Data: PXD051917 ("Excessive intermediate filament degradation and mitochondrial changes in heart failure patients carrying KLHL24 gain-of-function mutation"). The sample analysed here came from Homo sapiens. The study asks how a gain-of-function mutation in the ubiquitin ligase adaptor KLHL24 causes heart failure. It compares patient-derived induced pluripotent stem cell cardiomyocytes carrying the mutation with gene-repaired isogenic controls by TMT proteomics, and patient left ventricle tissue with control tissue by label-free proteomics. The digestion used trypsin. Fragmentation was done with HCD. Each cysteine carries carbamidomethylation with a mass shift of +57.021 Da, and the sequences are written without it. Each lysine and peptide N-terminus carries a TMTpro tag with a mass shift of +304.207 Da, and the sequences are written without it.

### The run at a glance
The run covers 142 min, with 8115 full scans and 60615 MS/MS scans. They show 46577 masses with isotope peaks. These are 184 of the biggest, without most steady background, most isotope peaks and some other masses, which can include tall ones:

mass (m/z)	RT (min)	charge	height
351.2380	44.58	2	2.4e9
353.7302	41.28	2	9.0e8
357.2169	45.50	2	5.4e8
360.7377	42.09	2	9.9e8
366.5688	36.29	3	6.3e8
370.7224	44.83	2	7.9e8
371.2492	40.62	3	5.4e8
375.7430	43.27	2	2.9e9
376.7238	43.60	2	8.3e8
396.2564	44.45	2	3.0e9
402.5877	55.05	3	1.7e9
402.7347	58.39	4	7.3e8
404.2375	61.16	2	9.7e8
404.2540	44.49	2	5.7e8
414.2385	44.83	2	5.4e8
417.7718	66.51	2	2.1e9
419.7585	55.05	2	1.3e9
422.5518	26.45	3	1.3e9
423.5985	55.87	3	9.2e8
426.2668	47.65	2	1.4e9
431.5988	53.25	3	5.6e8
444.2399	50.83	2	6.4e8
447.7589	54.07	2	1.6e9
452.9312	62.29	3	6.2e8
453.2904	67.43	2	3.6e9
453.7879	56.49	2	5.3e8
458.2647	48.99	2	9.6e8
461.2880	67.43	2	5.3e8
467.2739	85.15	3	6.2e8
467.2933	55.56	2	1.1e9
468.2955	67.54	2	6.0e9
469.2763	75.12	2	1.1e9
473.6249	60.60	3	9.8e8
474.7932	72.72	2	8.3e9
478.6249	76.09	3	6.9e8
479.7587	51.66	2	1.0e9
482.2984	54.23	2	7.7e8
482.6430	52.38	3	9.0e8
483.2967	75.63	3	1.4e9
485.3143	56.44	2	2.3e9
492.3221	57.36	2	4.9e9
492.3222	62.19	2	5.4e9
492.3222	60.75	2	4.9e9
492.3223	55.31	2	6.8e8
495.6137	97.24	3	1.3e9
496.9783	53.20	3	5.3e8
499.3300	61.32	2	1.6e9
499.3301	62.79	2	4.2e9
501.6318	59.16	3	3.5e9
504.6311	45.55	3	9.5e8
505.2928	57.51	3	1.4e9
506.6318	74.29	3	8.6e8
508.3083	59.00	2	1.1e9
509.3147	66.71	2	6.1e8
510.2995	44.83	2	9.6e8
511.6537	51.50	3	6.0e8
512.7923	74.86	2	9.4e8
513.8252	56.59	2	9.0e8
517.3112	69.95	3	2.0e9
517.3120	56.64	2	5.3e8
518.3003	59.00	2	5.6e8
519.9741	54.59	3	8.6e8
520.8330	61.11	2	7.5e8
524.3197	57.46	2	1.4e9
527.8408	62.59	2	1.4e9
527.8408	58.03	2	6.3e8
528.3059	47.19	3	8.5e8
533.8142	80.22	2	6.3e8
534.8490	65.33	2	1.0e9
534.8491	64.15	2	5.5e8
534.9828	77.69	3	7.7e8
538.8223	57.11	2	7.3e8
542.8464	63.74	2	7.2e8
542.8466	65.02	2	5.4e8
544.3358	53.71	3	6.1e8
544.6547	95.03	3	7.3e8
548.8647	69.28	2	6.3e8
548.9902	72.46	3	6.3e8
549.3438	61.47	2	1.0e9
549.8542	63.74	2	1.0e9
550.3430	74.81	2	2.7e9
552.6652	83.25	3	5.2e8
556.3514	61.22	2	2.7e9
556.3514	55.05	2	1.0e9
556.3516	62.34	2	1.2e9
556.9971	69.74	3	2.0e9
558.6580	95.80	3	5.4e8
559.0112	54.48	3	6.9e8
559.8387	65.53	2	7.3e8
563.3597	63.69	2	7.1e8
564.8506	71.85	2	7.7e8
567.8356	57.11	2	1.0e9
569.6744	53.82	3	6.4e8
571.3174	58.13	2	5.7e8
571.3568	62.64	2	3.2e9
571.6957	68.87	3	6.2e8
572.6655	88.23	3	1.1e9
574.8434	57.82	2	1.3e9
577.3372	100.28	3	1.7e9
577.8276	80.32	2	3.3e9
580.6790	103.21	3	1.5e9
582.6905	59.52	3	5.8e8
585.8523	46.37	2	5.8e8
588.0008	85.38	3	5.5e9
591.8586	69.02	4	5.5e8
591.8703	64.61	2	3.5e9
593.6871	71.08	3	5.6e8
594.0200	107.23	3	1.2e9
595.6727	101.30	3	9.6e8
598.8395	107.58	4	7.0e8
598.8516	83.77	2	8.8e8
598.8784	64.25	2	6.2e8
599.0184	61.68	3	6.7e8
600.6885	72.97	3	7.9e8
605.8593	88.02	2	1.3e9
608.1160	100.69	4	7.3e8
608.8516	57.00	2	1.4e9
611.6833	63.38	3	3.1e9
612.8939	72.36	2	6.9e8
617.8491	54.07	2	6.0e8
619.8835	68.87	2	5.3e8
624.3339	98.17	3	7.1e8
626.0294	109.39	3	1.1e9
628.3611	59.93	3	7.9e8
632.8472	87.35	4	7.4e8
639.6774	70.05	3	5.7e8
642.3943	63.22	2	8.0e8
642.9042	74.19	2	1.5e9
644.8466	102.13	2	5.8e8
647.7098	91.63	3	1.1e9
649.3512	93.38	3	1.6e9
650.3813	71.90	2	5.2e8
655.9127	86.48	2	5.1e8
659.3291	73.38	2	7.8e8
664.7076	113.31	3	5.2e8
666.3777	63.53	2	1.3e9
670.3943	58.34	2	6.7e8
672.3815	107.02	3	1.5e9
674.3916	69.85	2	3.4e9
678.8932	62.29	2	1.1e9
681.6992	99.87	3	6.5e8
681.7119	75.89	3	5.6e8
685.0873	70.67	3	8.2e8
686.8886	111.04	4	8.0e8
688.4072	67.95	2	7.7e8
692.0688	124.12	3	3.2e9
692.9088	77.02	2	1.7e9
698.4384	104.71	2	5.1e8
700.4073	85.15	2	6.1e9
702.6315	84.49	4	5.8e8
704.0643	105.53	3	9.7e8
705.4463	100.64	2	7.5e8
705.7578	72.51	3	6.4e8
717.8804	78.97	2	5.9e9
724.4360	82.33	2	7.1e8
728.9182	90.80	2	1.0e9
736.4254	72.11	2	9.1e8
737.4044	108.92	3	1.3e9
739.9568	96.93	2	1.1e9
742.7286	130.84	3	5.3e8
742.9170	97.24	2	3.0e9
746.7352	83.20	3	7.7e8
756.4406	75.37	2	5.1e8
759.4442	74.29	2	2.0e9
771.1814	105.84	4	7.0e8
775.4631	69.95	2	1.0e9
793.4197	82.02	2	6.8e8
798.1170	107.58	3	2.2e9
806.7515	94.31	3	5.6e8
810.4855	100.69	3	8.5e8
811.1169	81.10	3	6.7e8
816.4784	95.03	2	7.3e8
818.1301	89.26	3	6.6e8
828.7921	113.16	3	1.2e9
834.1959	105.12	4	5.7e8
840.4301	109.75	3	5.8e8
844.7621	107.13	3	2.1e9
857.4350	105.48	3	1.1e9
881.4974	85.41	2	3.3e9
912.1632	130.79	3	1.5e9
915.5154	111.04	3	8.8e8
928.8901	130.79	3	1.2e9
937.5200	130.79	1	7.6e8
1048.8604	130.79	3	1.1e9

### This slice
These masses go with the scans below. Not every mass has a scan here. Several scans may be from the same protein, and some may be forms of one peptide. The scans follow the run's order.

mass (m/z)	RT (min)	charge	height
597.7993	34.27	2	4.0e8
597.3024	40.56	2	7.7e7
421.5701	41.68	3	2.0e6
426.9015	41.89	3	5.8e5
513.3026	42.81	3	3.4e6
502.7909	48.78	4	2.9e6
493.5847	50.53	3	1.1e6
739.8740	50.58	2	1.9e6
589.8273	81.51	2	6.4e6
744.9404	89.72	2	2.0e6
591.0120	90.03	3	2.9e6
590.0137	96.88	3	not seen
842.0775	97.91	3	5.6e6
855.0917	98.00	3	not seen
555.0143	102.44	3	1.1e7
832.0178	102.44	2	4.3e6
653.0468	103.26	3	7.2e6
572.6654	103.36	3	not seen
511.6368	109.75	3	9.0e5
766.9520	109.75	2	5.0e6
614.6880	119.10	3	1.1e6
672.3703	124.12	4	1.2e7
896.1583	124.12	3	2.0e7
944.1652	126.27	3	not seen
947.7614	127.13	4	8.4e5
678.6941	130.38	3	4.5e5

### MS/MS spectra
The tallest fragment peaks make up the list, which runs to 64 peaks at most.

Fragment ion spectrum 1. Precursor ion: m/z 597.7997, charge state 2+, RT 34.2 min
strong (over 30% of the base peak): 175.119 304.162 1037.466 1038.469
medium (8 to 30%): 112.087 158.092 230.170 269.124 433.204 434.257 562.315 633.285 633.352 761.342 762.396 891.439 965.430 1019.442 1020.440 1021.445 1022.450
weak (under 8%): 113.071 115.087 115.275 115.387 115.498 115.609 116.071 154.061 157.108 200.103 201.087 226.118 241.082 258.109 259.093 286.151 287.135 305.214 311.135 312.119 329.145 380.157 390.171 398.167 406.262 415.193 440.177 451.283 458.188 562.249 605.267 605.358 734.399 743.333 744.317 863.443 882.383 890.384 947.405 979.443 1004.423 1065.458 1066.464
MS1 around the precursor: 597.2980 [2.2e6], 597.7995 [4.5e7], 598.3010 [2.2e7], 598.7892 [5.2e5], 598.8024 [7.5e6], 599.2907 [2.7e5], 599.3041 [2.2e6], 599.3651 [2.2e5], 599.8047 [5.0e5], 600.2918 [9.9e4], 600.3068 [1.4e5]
Interpretation: EQAEEER [near certain]
Protein: ATPase inhibitor, mitochondrial (ATP5IF1, Q9UII2)
What each peak is:
112.087  immonium R-NH3
157.108  y1-H2O
158.092  y1-NH3
175.119  y1
200.103  internal QA
201.087  internal AE
241.082  internal EE-H2O
259.093  internal EE
286.151  y2-H2O
287.135  y2-NH3
304.162  y2
305.214  tag ion
311.135  internal QAE-H2O
329.145  internal QAE
406.262  a1
415.193  y3-H2O
433.204  y3
434.257  b1
458.188  internal QAEE
562.249  y4
562.315  b2
605.358  a3
633.285  y5
633.352  b3
734.399  a4
743.333  y6-H2O
744.317  y6-NH3
761.342  y6
762.396  b4
863.443  a5
891.439  b5

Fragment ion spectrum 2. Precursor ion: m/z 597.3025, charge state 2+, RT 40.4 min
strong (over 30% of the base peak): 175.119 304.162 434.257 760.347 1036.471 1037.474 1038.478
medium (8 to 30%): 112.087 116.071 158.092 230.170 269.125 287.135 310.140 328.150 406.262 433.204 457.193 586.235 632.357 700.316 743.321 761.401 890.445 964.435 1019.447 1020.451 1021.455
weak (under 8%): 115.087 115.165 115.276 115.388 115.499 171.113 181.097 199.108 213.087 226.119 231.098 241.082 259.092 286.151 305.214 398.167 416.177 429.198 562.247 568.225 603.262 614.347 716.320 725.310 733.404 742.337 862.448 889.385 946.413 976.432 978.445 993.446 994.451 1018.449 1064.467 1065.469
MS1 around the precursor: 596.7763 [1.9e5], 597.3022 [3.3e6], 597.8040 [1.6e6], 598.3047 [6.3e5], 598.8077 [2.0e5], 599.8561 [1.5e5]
Interpretation: EPTEEER [near certain]
Protein: Eukaryotic translation initiation factor 4H (EIF4H, Q15056)
What each peak is:
112.087  immonium R-NH3
158.092  y1-NH3
171.113  internal PT-CO
175.119  y1
181.097  internal PT-H2O
199.108  internal PT
213.087  internal TE-H2O
231.098  internal TE
241.082  internal EE-H2O
259.092  internal EE
286.151  y2-H2O
287.135  y2-NH3
304.162  y2
305.214  tag ion
310.140  internal PTE-H2O
328.150  internal PTE
406.262  a1
416.177  y3-NH3
433.204  y3
434.257  b1
457.193  internal PTEE
562.247  y4
586.235  internal PTEEE
614.347  b3-H2O
632.357  b3
733.404  a4
742.337  y6-H2O
743.321  y6-NH3
760.347  y6
761.401  b4
862.448  a5
890.445  b5

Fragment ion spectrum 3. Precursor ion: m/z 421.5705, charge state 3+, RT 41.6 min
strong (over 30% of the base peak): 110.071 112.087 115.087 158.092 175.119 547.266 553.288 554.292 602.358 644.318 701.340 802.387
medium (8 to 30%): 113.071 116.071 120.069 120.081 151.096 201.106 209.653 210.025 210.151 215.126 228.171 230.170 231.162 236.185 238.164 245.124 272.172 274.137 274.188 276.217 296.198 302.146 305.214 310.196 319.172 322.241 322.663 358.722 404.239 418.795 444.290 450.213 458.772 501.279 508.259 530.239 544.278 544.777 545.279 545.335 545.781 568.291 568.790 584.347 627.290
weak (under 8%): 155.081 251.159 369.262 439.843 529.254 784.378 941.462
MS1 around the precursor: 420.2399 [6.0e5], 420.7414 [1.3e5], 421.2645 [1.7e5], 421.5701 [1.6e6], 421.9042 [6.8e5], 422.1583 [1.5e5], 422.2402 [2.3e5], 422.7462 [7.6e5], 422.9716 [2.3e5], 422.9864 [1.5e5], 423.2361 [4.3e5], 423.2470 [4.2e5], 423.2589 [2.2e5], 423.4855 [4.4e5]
Interpretation: RTGPPMGSR [near certain]
Protein: Eukaryotic translation initiation factor 4H (EIF4H, Q15056)
What each peak is:
112.087  immonium R-NH3
155.081  internal GP
158.092  y1-NH3
175.119  y1
231.162  b1^2+
245.124  y2-NH3
274.137  y5^2+
302.146  y3-NH3
305.214  tag ion
310.196  b3^2+
319.172  y3
322.663  y6^2+
358.722  b4^2+
450.213  y4
501.279  b7^2+
529.254  y5-H2O
530.239  y5-NH3
545.335  b2-NH3
547.266  y5
602.358  b3-NH3
627.290  y6-NH3
644.318  y6
701.340  y7
784.378  y8-H2O
802.387  y8

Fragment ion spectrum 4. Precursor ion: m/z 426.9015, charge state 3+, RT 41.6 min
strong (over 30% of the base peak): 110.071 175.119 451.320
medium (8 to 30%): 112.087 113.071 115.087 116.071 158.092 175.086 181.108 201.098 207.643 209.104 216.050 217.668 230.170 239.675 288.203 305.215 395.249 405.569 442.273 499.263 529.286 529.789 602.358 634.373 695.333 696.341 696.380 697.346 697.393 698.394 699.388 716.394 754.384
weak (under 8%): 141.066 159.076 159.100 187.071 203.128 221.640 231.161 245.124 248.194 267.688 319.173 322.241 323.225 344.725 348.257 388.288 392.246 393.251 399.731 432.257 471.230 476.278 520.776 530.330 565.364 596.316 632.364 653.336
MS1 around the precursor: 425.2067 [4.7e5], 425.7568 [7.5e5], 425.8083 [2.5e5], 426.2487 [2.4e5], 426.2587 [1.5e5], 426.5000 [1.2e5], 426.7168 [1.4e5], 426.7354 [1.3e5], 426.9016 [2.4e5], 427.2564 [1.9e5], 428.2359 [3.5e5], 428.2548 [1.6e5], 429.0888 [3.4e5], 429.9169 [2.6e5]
Relative to scan 3, this peptide measures about 15.99 Da heavier. Shared peaks include that scan's b1^2+, y1 and y3.
Interpretation: RTGPPM(+15.99)GSR [very likely]
Protein: Eukaryotic translation initiation factor 4H (EIF4H, Q15056)
What each peak is:
112.087  immonium R-NH3
158.092  y1-NH3
175.119  y1
231.161  b1^2+
245.124  y2-NH3
305.215  tag ion
319.173  y3
405.569  parent-CH4SO^3+
499.263  y5-CH4SO
596.316  y6-CH4SO
602.358  b3-NH3
653.336  y7-CH4SO
754.384  y8-CH4SO

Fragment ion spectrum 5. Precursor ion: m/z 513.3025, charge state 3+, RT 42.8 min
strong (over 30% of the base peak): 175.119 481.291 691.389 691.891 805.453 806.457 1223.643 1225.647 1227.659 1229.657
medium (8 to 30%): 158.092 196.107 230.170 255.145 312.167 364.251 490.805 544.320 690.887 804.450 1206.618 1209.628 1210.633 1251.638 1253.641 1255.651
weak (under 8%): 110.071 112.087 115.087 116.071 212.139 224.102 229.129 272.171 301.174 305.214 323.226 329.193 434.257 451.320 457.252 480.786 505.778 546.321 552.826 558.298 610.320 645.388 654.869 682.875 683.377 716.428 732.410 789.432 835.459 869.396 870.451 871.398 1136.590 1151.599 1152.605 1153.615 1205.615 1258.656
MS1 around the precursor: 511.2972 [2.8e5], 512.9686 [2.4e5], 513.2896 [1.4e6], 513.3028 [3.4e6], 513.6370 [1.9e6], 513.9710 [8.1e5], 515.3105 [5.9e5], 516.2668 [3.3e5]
Interpretation: EKNTQGPR [very likely]
Protein: GTP-binding protein 4 (GTPBP4, Q9BZE4)
What each peak is:
112.087  immonium R-NH3
158.092  y1-NH3
175.119  y1
229.129  y4^2+
255.145  y2-NH3
272.171  y2
305.214  tag ion
312.167  y3-NH3
329.193  y3
434.257  b1
457.252  y4
490.805  b3^2+
552.826  y7^2+
558.298  y5

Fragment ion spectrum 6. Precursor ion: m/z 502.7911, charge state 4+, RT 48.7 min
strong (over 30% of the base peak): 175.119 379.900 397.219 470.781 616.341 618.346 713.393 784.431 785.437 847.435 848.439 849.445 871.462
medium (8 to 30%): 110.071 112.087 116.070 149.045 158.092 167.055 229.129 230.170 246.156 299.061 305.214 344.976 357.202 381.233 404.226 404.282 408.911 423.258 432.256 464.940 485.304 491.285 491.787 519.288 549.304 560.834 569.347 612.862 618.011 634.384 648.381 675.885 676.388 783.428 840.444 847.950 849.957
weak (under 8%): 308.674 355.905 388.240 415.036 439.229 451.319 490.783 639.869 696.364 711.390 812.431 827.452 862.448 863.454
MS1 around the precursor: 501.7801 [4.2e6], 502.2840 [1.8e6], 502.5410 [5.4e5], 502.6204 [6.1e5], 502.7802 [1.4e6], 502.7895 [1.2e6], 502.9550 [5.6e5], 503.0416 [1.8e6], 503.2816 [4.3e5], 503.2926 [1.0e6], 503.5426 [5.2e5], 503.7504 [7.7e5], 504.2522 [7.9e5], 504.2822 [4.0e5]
Interpretation: KREDSAPPSSVAR [near certain]
Protein: GTP-binding protein 4 (GTPBP4, Q9BZE4)
What each peak is:
112.087  immonium R-NH3
158.092  y1-NH3
175.119  y1
229.129  y2-NH3
246.156  y2
305.214  tag ion
308.674  y6^2+
357.202  y7^2+
379.900  b4^3+
408.911  b5^3+
432.256  y4
464.940  b7^3+
519.288  y5
560.834  b4-NH3^2+
569.347  b4^2+
612.862  b5^2+
616.341  y6
639.869  b6-NH3^2+
648.381  b6^2+
696.364  y7-NH3
713.393  y7
784.431  y8
871.462  y9

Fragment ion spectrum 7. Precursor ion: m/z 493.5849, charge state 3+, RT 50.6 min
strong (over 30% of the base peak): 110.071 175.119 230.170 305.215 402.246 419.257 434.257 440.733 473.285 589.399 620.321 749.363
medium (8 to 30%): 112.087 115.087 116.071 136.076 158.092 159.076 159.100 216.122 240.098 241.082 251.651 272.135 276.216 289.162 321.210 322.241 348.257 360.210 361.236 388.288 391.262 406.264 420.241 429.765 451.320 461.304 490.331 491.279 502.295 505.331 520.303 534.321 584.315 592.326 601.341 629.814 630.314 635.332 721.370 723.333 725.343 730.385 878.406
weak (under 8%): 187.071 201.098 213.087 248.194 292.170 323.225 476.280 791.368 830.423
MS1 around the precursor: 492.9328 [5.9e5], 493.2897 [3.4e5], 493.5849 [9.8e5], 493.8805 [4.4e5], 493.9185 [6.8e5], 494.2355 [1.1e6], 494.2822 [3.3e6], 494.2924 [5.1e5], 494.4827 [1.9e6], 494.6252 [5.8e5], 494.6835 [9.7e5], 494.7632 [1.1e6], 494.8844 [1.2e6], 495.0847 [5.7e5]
Interpretation: EGEEEQAINR [near certain]
Protein: HEAT repeat-containing protein 1 (HEATR1, Q9H583)
What each peak is:
112.087  immonium R-NH3
158.092  y1-NH3
175.119  y1
272.135  y2-NH3
289.162  y2
305.215  tag ion
402.246  y3
406.264  a1
434.257  b1
473.285  y4
491.279  b2
584.315  y5-NH3
592.326  a3
601.341  y5
620.321  b3
721.370  a4
730.385  y6
749.363  b4
878.406  b5

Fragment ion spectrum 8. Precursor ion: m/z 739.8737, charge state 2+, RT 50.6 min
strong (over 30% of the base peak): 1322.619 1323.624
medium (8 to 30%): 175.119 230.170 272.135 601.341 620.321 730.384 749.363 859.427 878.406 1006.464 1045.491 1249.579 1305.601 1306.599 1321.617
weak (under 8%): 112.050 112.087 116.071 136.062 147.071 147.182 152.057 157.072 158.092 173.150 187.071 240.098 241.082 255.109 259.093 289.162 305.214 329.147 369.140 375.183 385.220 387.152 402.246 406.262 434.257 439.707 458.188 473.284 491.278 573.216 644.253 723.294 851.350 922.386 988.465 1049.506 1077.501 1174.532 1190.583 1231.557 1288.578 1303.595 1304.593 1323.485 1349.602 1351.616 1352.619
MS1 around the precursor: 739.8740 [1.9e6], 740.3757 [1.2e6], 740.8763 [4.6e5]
Same neutral mass as scan 7, in a different charge state and at about the same time. Recurring here: that scan's b4, b5, y1, y2, y3, y4, y5 and y6.
Interpretation: EGEEEQAINR [near certain]
Protein: HEAT repeat-containing protein 1 (HEATR1, Q9H583)
What each peak is:
112.087  immonium R-NH3
158.092  y1-NH3
175.119  y1
272.135  y2-NH3
289.162  y2
305.214  tag ion
329.147  internal EQA
369.140  internal EEQ-H2O
385.220  y3-NH3
387.152  internal EEQ
402.246  y3
406.262  a1
434.257  b1
458.188  internal EEQA
473.284  y4
491.278  b2
601.341  y5
620.321  b3
730.384  y6
749.363  b4
859.427  y7
878.406  b5
988.465  y8
1006.464  b6
1045.491  y9
1049.506  a7
1077.501  b7
1190.583  b8

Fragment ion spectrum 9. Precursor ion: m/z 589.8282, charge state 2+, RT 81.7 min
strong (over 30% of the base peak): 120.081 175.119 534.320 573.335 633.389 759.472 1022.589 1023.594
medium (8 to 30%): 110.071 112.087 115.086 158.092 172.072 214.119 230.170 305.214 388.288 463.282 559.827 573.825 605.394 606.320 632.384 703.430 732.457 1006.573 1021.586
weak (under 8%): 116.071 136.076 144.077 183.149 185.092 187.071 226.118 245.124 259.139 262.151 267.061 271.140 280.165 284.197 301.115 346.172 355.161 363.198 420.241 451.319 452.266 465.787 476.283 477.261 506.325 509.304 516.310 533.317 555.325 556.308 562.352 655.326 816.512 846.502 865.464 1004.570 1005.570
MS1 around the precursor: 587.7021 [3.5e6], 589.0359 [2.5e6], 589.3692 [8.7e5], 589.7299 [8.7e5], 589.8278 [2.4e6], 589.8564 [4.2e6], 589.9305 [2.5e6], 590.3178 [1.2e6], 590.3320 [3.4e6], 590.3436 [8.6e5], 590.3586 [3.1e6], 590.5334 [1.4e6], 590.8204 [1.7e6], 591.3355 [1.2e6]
Interpretation: WDPSLTR [likely]
Protein: Mannosyl-oligosaccharide glucosidase (MOGS, Q13724), if the peptide is right
What each peak is:
112.087  immonium R-NH3
158.092  y1-NH3
175.119  y1
259.139  y2-NH3
305.214  tag ion
476.283  y4
555.325  y5-H2O
556.308  y5-NH3
573.335  y5
606.320  b2

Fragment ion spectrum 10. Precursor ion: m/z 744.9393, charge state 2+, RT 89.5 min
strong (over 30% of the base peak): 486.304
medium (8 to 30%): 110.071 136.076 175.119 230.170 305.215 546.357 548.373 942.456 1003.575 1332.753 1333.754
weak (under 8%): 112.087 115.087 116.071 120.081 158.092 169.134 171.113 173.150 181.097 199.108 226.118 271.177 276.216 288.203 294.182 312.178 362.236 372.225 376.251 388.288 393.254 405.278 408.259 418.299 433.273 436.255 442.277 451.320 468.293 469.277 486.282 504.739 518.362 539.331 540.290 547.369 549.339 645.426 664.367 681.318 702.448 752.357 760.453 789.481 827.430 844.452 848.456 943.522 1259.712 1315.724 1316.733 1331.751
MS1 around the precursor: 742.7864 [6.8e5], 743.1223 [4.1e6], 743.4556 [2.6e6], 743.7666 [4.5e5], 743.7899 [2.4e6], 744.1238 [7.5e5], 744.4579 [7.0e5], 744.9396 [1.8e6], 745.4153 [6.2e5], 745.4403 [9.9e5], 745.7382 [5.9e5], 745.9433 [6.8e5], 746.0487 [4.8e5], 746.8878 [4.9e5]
Interpretation: GALVGSVDPTLR [near certain]
Protein: Histone deacetylase 5 (HDAC5, Q9UQL6)
What each peak is:
112.087  immonium R-NH3
158.092  y1-NH3
171.113  internal PT-CO
175.119  y1
181.097  internal PT-H2O
199.108  internal PT
271.177  y2-NH3
288.203  y2
305.215  tag ion
362.236  b1
372.225  y3-NH3
405.278  a2
433.273  b2
468.293  y4-H2O
469.277  y4-NH3
486.304  y4
518.362  a3
546.357  b3
645.426  b4
702.448  b5
789.481  b6
827.430  y8-NH3
844.452  y8
943.522  y9
1003.575  b8

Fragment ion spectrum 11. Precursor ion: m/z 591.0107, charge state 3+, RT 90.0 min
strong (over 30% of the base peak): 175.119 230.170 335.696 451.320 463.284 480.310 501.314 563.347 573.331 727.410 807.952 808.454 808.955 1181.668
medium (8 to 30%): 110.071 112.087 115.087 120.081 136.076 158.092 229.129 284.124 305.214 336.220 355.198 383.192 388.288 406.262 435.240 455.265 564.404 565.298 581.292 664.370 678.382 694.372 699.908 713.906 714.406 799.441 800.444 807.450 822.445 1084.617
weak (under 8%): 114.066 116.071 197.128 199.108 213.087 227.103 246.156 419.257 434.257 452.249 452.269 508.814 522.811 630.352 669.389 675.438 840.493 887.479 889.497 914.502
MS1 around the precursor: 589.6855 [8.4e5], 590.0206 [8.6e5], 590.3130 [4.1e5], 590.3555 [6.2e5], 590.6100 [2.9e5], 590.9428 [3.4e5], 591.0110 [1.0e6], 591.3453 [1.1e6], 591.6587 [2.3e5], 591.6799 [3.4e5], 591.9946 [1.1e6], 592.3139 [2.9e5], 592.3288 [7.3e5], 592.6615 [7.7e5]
Interpretation: ERPPFIPEGVVAR [near certain]
Protein: GTP-binding protein 4 (GTPBP4, Q9BZE4)
What each peak is:
112.087  immonium R-NH3
120.081  immonium F
158.092  y1-NH3
175.119  y1
229.129  y2-NH3
246.156  y2
284.124  internal PEG
305.214  tag ion
335.696  b3-NH3^2+
383.192  internal PEGV
406.262  a1
434.257  b1
455.265  internal PPFI
501.314  y5
522.811  b6^2+
573.331  b2-NH3
630.352  y6
664.370  b9^2+
669.389  y12^2+
713.906  b10^2+
714.406  b10^2+ isotope
727.410  y7
840.493  y8
914.502  b5-NH3
1084.617  y10
1181.668  y11

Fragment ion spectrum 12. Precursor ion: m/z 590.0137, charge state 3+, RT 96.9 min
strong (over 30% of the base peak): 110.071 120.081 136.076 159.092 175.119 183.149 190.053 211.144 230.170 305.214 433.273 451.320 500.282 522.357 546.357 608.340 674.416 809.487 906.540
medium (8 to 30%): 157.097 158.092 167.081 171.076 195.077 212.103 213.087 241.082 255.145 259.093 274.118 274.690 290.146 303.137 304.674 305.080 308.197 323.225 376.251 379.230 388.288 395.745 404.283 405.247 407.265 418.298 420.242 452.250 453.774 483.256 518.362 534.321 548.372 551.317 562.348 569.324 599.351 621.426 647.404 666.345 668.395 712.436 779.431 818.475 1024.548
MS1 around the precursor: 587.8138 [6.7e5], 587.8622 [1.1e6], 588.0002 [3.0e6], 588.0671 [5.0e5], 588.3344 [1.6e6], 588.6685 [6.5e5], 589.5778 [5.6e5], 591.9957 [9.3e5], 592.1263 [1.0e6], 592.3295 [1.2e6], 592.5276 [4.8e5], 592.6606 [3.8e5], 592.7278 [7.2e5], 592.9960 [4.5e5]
Interpretation: AGLQTSPPIVPLDR [near certain]
Protein: Peroxisomal membrane protein PEX16 (PEX16, Q9Y5Y5)
What each peak is:
158.092  y1-NH3
175.119  y1
290.146  y2
305.214  tag ion
308.197  internal PPI
376.251  b1
405.247  y7^2+
407.265  internal PPIV
433.273  b2
453.774  y8^2+
483.256  y4-NH3
500.282  y4
518.362  a3
546.357  b3
599.351  y5
674.416  b4
712.436  y6
809.487  y7
906.540  y8

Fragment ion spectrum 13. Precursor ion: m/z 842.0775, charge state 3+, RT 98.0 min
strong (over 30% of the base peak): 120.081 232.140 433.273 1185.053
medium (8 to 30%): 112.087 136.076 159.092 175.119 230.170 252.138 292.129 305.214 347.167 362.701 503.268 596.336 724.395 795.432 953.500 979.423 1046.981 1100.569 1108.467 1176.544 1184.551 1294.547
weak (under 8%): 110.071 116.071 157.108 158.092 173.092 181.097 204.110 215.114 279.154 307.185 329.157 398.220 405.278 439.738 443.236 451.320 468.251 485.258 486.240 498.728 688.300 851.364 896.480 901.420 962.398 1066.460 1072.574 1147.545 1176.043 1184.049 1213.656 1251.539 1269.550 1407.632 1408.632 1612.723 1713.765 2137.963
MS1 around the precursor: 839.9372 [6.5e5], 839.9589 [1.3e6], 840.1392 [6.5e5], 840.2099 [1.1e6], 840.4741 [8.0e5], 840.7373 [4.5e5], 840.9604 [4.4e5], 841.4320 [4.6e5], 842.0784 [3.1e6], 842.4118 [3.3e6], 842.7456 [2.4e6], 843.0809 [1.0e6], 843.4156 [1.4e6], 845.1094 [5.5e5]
Interpretation: QYQATGFLWEQYSDRDGR [near certain]
Protein: Mannosyl-oligosaccharide glucosidase (MOGS, Q13724)
What each peak is:
112.087  immonium R-NH3
120.081  immonium F
136.076  immonium Y
157.108  y1-H2O
158.092  y1-NH3
159.092  immonium W
173.092  internal AT
175.119  y1
215.114  y2-NH3
232.140  y2
252.138  y4^2+
292.129  internal YQ
305.214  tag ion
329.157  y3-H2O
347.167  y3
405.278  a1
433.273  b1
485.258  y4-H2O
486.240  y4-NH3
498.728  y8^2+
503.268  y4
596.336  b2
688.300  y6-NH3
724.395  b3
795.432  b4
851.364  y7-NH3
896.480  b5
953.500  b6
979.423  y8-NH3
1072.574  a7
1100.569  b7
1108.467  y9-NH3
1213.656  b8
1294.547  y10-NH3
1407.632  y11-NH3
1408.632  y11-NH3 isotope

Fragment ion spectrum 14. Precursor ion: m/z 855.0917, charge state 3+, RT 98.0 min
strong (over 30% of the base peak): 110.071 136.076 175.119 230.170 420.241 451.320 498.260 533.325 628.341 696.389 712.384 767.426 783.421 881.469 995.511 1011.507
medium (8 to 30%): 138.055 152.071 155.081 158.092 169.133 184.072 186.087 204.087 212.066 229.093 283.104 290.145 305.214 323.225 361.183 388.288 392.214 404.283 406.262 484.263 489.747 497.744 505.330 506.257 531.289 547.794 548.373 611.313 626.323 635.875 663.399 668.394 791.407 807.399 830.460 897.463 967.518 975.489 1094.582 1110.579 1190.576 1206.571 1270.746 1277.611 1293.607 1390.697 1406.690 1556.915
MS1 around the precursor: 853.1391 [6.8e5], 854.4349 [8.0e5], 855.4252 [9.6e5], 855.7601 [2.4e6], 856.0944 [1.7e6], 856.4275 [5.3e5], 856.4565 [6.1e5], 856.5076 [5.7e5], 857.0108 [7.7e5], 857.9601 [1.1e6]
Interpretation: no confident match

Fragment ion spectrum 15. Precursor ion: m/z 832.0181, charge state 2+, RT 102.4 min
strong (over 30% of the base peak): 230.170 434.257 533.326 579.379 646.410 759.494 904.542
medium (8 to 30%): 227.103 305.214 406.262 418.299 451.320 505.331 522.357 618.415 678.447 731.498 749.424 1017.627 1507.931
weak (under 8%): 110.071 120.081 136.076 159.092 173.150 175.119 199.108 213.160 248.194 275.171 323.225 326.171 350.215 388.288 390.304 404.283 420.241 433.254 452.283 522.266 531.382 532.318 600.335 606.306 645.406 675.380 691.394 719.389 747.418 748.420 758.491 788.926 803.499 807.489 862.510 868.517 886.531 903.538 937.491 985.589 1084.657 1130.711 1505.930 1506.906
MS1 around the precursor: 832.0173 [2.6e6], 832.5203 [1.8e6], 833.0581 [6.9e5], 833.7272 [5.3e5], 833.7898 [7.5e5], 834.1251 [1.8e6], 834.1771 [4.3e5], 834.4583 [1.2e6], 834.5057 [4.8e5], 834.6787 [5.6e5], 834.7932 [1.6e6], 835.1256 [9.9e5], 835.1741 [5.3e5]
Interpretation: EVLLPEVGAK [near certain]
Protein: Mannosyl-oligosaccharide glucosidase (MOGS, Q13724)
What each peak is:
199.108  internal PE-CO
213.160  internal VL
227.103  internal PE
305.214  tag ion
326.171  internal PEV
406.262  a1
434.257  b1
451.320  y1
505.331  a2
522.357  y2
533.326  b2
579.379  y3
618.415  a3
646.410  b3
678.447  y4
731.498  a4
759.494  b4
807.489  y5
886.531  y6-H2O
904.542  y6
985.589  b6
1017.627  y7
1084.657  b7
1130.711  y8

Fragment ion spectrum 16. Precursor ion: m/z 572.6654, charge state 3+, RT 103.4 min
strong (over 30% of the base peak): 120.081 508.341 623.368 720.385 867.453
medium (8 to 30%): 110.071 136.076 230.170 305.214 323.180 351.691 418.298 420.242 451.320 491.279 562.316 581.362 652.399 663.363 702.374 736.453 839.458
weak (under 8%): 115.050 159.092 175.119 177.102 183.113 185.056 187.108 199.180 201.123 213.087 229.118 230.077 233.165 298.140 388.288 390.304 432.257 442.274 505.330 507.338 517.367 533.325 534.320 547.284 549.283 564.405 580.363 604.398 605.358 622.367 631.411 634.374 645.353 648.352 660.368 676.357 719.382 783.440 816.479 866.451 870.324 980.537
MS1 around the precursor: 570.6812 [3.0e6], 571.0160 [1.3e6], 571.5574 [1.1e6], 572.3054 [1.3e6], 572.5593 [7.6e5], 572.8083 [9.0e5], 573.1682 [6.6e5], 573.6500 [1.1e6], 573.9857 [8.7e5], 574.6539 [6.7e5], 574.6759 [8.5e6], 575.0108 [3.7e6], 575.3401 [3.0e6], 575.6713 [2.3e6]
Interpretation: DAATGFLLDGK [near certain]
Protein: Serine/threonine-protein kinase 11-interacting protein (STK11IP, Q8N1F8)
What each peak is:
120.081  immonium F
201.123  internal LD-CO
229.118  internal LD
305.214  tag ion
420.242  b1
451.320  y1
491.279  b2
508.341  y2
534.320  a3
562.316  b3
605.358  y3-H2O
623.368  y3
645.353  b4-H2O
663.363  b4
702.374  b5-H2O
720.385  b5
736.453  y4
839.458  a6
867.453  b6
980.537  b7
Likely also present: LVSPDLQLDASVR, charge 3, m/z 573.00; its peaks: y1 175.119, y4 432.257, b2 517.367, y5 547.284, b3 604.398, y6 660.368, b5 816.479

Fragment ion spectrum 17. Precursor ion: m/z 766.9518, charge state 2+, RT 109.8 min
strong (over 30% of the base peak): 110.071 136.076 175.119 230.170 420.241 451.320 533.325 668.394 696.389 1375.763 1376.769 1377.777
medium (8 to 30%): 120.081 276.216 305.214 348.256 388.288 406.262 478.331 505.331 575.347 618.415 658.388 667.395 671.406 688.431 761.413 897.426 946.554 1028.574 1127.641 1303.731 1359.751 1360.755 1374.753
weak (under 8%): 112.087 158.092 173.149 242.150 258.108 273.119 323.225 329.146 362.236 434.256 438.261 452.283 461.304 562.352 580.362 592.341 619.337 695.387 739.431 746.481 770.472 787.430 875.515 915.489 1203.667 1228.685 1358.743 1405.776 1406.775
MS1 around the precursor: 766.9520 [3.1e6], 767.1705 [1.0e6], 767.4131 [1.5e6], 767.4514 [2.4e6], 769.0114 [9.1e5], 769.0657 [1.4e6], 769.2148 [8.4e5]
Interpretation: TVIQEALALDR [near certain]
Protein: Serine/threonine-protein kinase 11-interacting protein (STK11IP, Q8N1F8)
What each peak is:
112.087  immonium R-NH3
158.092  y1-NH3
175.119  y1
273.119  y2-NH3
305.214  tag ion
406.262  b1
505.331  b2
618.415  b3
658.388  y6
787.430  y7
875.515  b5
915.489  y8
946.554  b6
1028.574  y9
1127.641  y10

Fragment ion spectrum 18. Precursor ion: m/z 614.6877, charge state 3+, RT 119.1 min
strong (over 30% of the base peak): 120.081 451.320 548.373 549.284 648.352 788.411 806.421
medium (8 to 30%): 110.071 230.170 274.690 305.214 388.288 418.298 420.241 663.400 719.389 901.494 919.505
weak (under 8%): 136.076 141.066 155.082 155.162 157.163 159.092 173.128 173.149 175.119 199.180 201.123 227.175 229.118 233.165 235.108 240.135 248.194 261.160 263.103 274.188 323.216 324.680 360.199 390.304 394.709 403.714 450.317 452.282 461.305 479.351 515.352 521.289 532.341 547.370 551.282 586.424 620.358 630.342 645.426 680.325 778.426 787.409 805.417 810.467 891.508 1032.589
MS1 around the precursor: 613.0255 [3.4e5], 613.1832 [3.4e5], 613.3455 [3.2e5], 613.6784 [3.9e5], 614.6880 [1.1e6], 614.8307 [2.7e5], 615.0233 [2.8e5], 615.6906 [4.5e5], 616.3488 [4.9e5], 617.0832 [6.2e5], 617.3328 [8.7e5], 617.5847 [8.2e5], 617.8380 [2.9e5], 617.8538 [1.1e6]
Interpretation: DEVASLLFDPK [near certain]
Protein: HEAT repeat-containing protein 1 (HEATR1, Q9H583)
What each peak is:
120.081  immonium F
173.128  internal SL-CO
199.180  internal LL-CO
201.123  internal SL
227.175  internal LL
229.118  internal EV
233.165  internal LF-CO
235.108  internal FD-CO
261.160  internal LF
263.103  internal FD
274.690  y2^2+
305.214  tag ion
420.241  b1
451.320  y1
521.289  a2
548.373  y2
549.284  b2
620.358  a3
630.342  b3-H2O
648.352  b3
663.400  y3
719.389  b4
778.426  a5
788.411  b5-H2O
806.421  b5
810.467  y4
891.508  a6
901.494  b6-H2O
919.505  b6
1032.589  b7

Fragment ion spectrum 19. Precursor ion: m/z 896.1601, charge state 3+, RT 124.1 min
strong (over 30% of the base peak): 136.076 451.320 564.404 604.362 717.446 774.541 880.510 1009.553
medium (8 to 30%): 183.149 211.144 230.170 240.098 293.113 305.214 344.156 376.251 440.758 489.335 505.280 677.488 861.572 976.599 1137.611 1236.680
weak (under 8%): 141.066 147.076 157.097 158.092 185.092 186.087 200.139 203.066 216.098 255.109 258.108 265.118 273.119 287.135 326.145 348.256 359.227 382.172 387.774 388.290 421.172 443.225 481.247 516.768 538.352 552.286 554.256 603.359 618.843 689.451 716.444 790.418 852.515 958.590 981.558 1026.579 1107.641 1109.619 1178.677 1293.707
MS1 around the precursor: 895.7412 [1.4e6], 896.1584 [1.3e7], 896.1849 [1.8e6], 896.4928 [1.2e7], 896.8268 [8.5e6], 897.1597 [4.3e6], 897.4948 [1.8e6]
Interpretation: AIDIYEQVGTNAMDSPLLK [near certain]
Protein: Alpha-soluble NSF attachment protein (NAPA, P54920)
What each peak is:
136.076  immonium Y
157.097  internal VG
158.092  internal NA-CO
183.149  internal PL-CO
185.092  internal SP
186.087  internal NA
203.066  internal DS
211.144  internal PL
216.098  internal TN
240.098  internal EQ-H2O
255.109  internal GTN-H2O
258.108  internal EQ
265.118  internal YE-CO
273.119  internal GTN
287.135  internal TNA
293.113  internal YE
305.214  tag ion
344.156  internal GTNA
348.256  a1
376.251  b1
387.774  y4^2+
421.172  internal YEQ
451.320  y1
489.335  b2
564.404  y2
604.362  b3
677.488  y3
689.451  a4
717.446  b4
774.541  y4
852.515  a5
861.572  y5
880.510  b5
958.590  y6-H2O
976.599  y6
981.558  a6
1009.553  b6
1107.641  y7
1109.619  a7
1137.611  b7
1178.677  y8
1236.680  b8
1293.707  b9

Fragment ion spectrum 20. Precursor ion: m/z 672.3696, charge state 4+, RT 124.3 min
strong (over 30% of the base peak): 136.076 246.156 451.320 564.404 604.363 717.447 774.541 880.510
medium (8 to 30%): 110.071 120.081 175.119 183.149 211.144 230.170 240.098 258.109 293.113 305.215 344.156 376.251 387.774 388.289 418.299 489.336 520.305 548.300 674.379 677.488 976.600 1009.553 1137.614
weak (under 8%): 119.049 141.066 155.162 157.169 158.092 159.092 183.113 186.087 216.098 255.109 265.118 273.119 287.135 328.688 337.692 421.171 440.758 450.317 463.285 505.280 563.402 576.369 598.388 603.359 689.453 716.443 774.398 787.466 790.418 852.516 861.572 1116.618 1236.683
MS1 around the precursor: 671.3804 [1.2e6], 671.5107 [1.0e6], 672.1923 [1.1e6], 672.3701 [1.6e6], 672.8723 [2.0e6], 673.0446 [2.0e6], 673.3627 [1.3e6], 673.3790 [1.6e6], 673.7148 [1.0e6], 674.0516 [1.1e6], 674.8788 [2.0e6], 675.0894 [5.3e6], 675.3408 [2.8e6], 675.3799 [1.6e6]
Same neutral mass as scan 19, in a different charge state and at about the same time. Shared peaks include scan 19's b8, y1, y2, y3, y4, y4^2+, y5 and y6.
Interpretation: AIDIYEQVGTNAMDSPLLK [near certain]
Protein: Alpha-soluble NSF attachment protein (NAPA, P54920)
What each peak is:
136.076  immonium Y
158.092  internal NA-CO
183.149  internal PL-CO
186.087  internal NA
211.144  internal PL
216.098  internal TN
240.098  internal EQ-H2O
255.109  internal GTN-H2O
258.109  internal EQ
265.118  internal YE-CO
273.119  internal GTN
287.135  internal TNA
293.113  internal YE
305.215  tag ion
344.156  internal GTNA
376.251  b1
387.774  y4^2+
421.171  internal YEQ
451.320  y1
489.336  b2
564.404  y2
576.369  a3
604.363  b3
677.488  y3
689.453  a4
717.447  b4
774.541  y4
852.516  a5
861.572  y5
880.510  b5
976.600  y6
1009.553  b6
1137.614  b7
1236.683  b8

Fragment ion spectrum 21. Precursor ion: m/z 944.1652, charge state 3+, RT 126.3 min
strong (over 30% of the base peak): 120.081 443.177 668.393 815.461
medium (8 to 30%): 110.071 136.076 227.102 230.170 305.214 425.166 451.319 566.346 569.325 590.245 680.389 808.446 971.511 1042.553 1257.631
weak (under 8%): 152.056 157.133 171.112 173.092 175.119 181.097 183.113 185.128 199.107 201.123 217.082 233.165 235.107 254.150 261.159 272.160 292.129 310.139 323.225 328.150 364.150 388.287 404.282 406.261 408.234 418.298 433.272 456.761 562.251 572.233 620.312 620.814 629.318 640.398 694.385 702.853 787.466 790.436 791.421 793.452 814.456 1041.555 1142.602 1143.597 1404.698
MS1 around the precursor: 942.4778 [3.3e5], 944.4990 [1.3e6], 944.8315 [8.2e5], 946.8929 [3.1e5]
Interpretation: TYVFPETDFIAVTAYQNDK [near certain]
Protein: T-box transcription factor TBX2 (TBX2, Q13207)
What each peak is:
120.081  immonium F
136.076  immonium Y
157.133  internal IA-CO
171.112  internal AV
173.092  internal TA
183.113  internal VT-H2O
185.128  internal IA
199.107  internal PE-CO
201.123  internal VT
217.082  internal TD
227.102  internal PE
233.165  internal FI-CO
235.107  internal AY
254.150  internal AVT-H2O
261.159  internal FI
272.160  internal AVT
292.129  internal YQ
305.214  tag ion
310.139  internal PET-H2O
328.150  internal PET
364.150  internal TDF
406.261  b1
443.177  internal PETD
451.319  y1
566.346  y2
569.325  b2
590.245  internal PETDF
640.398  a3
668.393  b3
680.389  y3
787.466  a4
790.436  y4-H2O
791.421  y4-NH3
808.446  y4
815.461  b4
971.511  y5
1041.555  b6
1042.553  y6
1142.602  b7
1143.597  y7
1257.631  b8
1404.698  b9

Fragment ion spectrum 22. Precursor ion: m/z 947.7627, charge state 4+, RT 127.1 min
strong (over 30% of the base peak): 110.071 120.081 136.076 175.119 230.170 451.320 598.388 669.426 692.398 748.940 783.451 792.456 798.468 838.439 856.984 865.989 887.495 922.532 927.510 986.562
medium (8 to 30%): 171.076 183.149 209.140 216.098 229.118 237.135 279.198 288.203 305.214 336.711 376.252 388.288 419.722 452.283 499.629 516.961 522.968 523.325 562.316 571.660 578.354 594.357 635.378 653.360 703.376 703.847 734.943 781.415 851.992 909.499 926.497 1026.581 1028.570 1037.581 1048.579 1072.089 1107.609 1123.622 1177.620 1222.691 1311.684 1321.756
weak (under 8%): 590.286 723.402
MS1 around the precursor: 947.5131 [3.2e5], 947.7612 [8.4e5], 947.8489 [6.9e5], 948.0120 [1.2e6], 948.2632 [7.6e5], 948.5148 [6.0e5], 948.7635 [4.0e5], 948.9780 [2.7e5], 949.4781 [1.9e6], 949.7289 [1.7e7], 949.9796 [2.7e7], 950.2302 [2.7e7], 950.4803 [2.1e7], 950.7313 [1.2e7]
Interpretation: AFAEKNNLSFIETSALDSTNVEEAFK [near certain]
Protein: Ras-related protein Rab-11B (RAB11B, Q15907)
What each peak is:
120.081  immonium F
216.098  internal TN
229.118  internal LD
305.214  tag ion
376.252  b1
451.320  y1
523.325  b2
578.354  b5^2+
594.357  b3
598.388  y2
635.378  b6^2+
669.426  y3
692.398  b7^2+
723.402  b4
748.940  b8^2+
783.451  b9-H2O^2+
792.456  b9^2+
798.468  y4
856.984  b10-H2O^2+
865.989  b10^2+
909.499  y5-H2O
922.532  b11^2+
927.510  y5
1026.581  y6
1028.570  b13-H2O^2+
1037.581  b13^2+
1072.089  b14-H2O^2+
1107.609  b15-H2O^2+
1311.684  y9-NH3

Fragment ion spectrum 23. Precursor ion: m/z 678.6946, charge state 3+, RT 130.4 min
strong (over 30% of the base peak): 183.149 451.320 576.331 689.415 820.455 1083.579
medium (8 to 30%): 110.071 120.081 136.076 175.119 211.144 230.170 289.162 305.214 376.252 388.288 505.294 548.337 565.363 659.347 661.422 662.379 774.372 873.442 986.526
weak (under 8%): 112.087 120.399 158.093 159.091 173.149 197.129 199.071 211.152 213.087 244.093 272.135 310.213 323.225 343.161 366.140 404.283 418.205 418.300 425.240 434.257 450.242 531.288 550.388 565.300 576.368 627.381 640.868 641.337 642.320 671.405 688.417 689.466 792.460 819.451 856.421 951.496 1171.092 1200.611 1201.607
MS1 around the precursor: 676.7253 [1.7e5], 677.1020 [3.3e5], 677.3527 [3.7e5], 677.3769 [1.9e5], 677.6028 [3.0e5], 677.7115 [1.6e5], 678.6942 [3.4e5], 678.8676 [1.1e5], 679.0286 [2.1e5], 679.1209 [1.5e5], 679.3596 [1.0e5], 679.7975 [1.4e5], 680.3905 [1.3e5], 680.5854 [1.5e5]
Interpretation: AEALMMPLVDQLENR [near certain]
Protein: HEAT repeat-containing protein 1 (HEATR1, Q9H583)
What each peak is:
112.087  immonium R-NH3
158.093  y1-NH3
175.119  y1
183.149  internal PL-CO
211.144  internal PL
244.093  internal DQ
272.135  y2-NH3
289.162  y2
305.214  tag ion
310.213  internal PLV
343.161  internal VDQ
376.252  b1
418.205  y3
425.240  internal PLVD
505.294  b2
531.288  y4
548.337  a3
576.331  b3
641.337  y5-H2O
642.320  y5-NH3
659.347  y5
661.422  a4
671.405  b4-H2O
689.415  b4
774.372  y6
792.460  a5
820.455  b5
856.421  y7-NH3
873.442  y7
951.496  b6
986.526  y8
1083.579  y9

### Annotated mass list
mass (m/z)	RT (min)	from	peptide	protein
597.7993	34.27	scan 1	EQAEEER	ATP5IF1
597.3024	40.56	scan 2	EPTEEER	EIF4H
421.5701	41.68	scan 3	RTGPPMGSR	EIF4H
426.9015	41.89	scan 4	RTGPPM(+15.99)GSR	EIF4H
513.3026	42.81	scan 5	EKNTQGPR	GTPBP4
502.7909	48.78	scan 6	KREDSAPPSSVAR	GTPBP4
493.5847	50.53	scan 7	EGEEEQAINR	HEATR1
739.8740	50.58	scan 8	EGEEEQAINR	HEATR1
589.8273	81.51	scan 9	WDPSLTR (uncertain)	MOGS, if the peptide is right
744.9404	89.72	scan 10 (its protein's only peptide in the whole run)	GALVGSVDPTLR	HDAC5 (rests on one peptide)
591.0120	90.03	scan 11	ERPPFIPEGVVAR	GTPBP4
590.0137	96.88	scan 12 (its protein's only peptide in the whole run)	AGLQTSPPIVPLDR	PEX16 (rests on one peptide)
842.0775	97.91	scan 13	QYQATGFLWEQYSDRDGR	MOGS
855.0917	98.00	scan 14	unknown	-
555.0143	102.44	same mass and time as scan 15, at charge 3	EVLLPEVGAK	MOGS
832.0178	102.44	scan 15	EVLLPEVGAK	MOGS
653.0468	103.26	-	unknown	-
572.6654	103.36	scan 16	DAATGFLLDGK	STK11IP
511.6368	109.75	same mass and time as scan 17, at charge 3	TVIQEALALDR	STK11IP
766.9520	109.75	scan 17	TVIQEALALDR	STK11IP
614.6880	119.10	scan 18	DEVASLLFDPK	HEATR1
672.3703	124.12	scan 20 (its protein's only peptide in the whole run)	AIDIYEQVGTNAMDSPLLK	NAPA (rests on one peptide)
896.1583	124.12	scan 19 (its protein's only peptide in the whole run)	AIDIYEQVGTNAMDSPLLK	NAPA (rests on one peptide)
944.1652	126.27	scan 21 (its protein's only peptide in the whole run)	TYVFPETDFIAVTAYQNDK	TBX2 (rests on one peptide)
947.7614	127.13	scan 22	AFAEKNNLSFIETSALDSTNVEEAFK	RAB11B
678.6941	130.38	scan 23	AEALMMPLVDQLENR	HEATR1

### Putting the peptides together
- Scans 2, 3 and 4: 2 peptides of Eukaryotic translation initiation factor 4H (EIF4H, Q15056). These scans cover residues 175-183 and 199-205 of its 248 residues.
- Scans 5, 6 and 11: 3 peptides of GTP-binding protein 4 (GTPBP4, Q9BZE4). These scans cover residues 372-384, 500-507 and 554-566 of its 634 residues.
- Scans 7, 8, 18 and 23: 3 peptides of HEAT repeat-containing protein 1 (HEATR1, Q9H583). These scans cover residues 24-34, 1658-1667 and 2016-2030 of its 2144 residues.
- Scans 13 and 15: 2 peptides of Mannosyl-oligosaccharide glucosidase (MOGS, Q13724). These scans cover residues 215-224 and 798-815 of its 837 residues. Scan 9 may belong here too.
- Scans 16 and 17: 2 peptides of Serine/threonine-protein kinase 11-interacting protein (STK11IP, Q8N1F8). These scans cover residues 311-321 and 1078-1088 of its 1088 residues.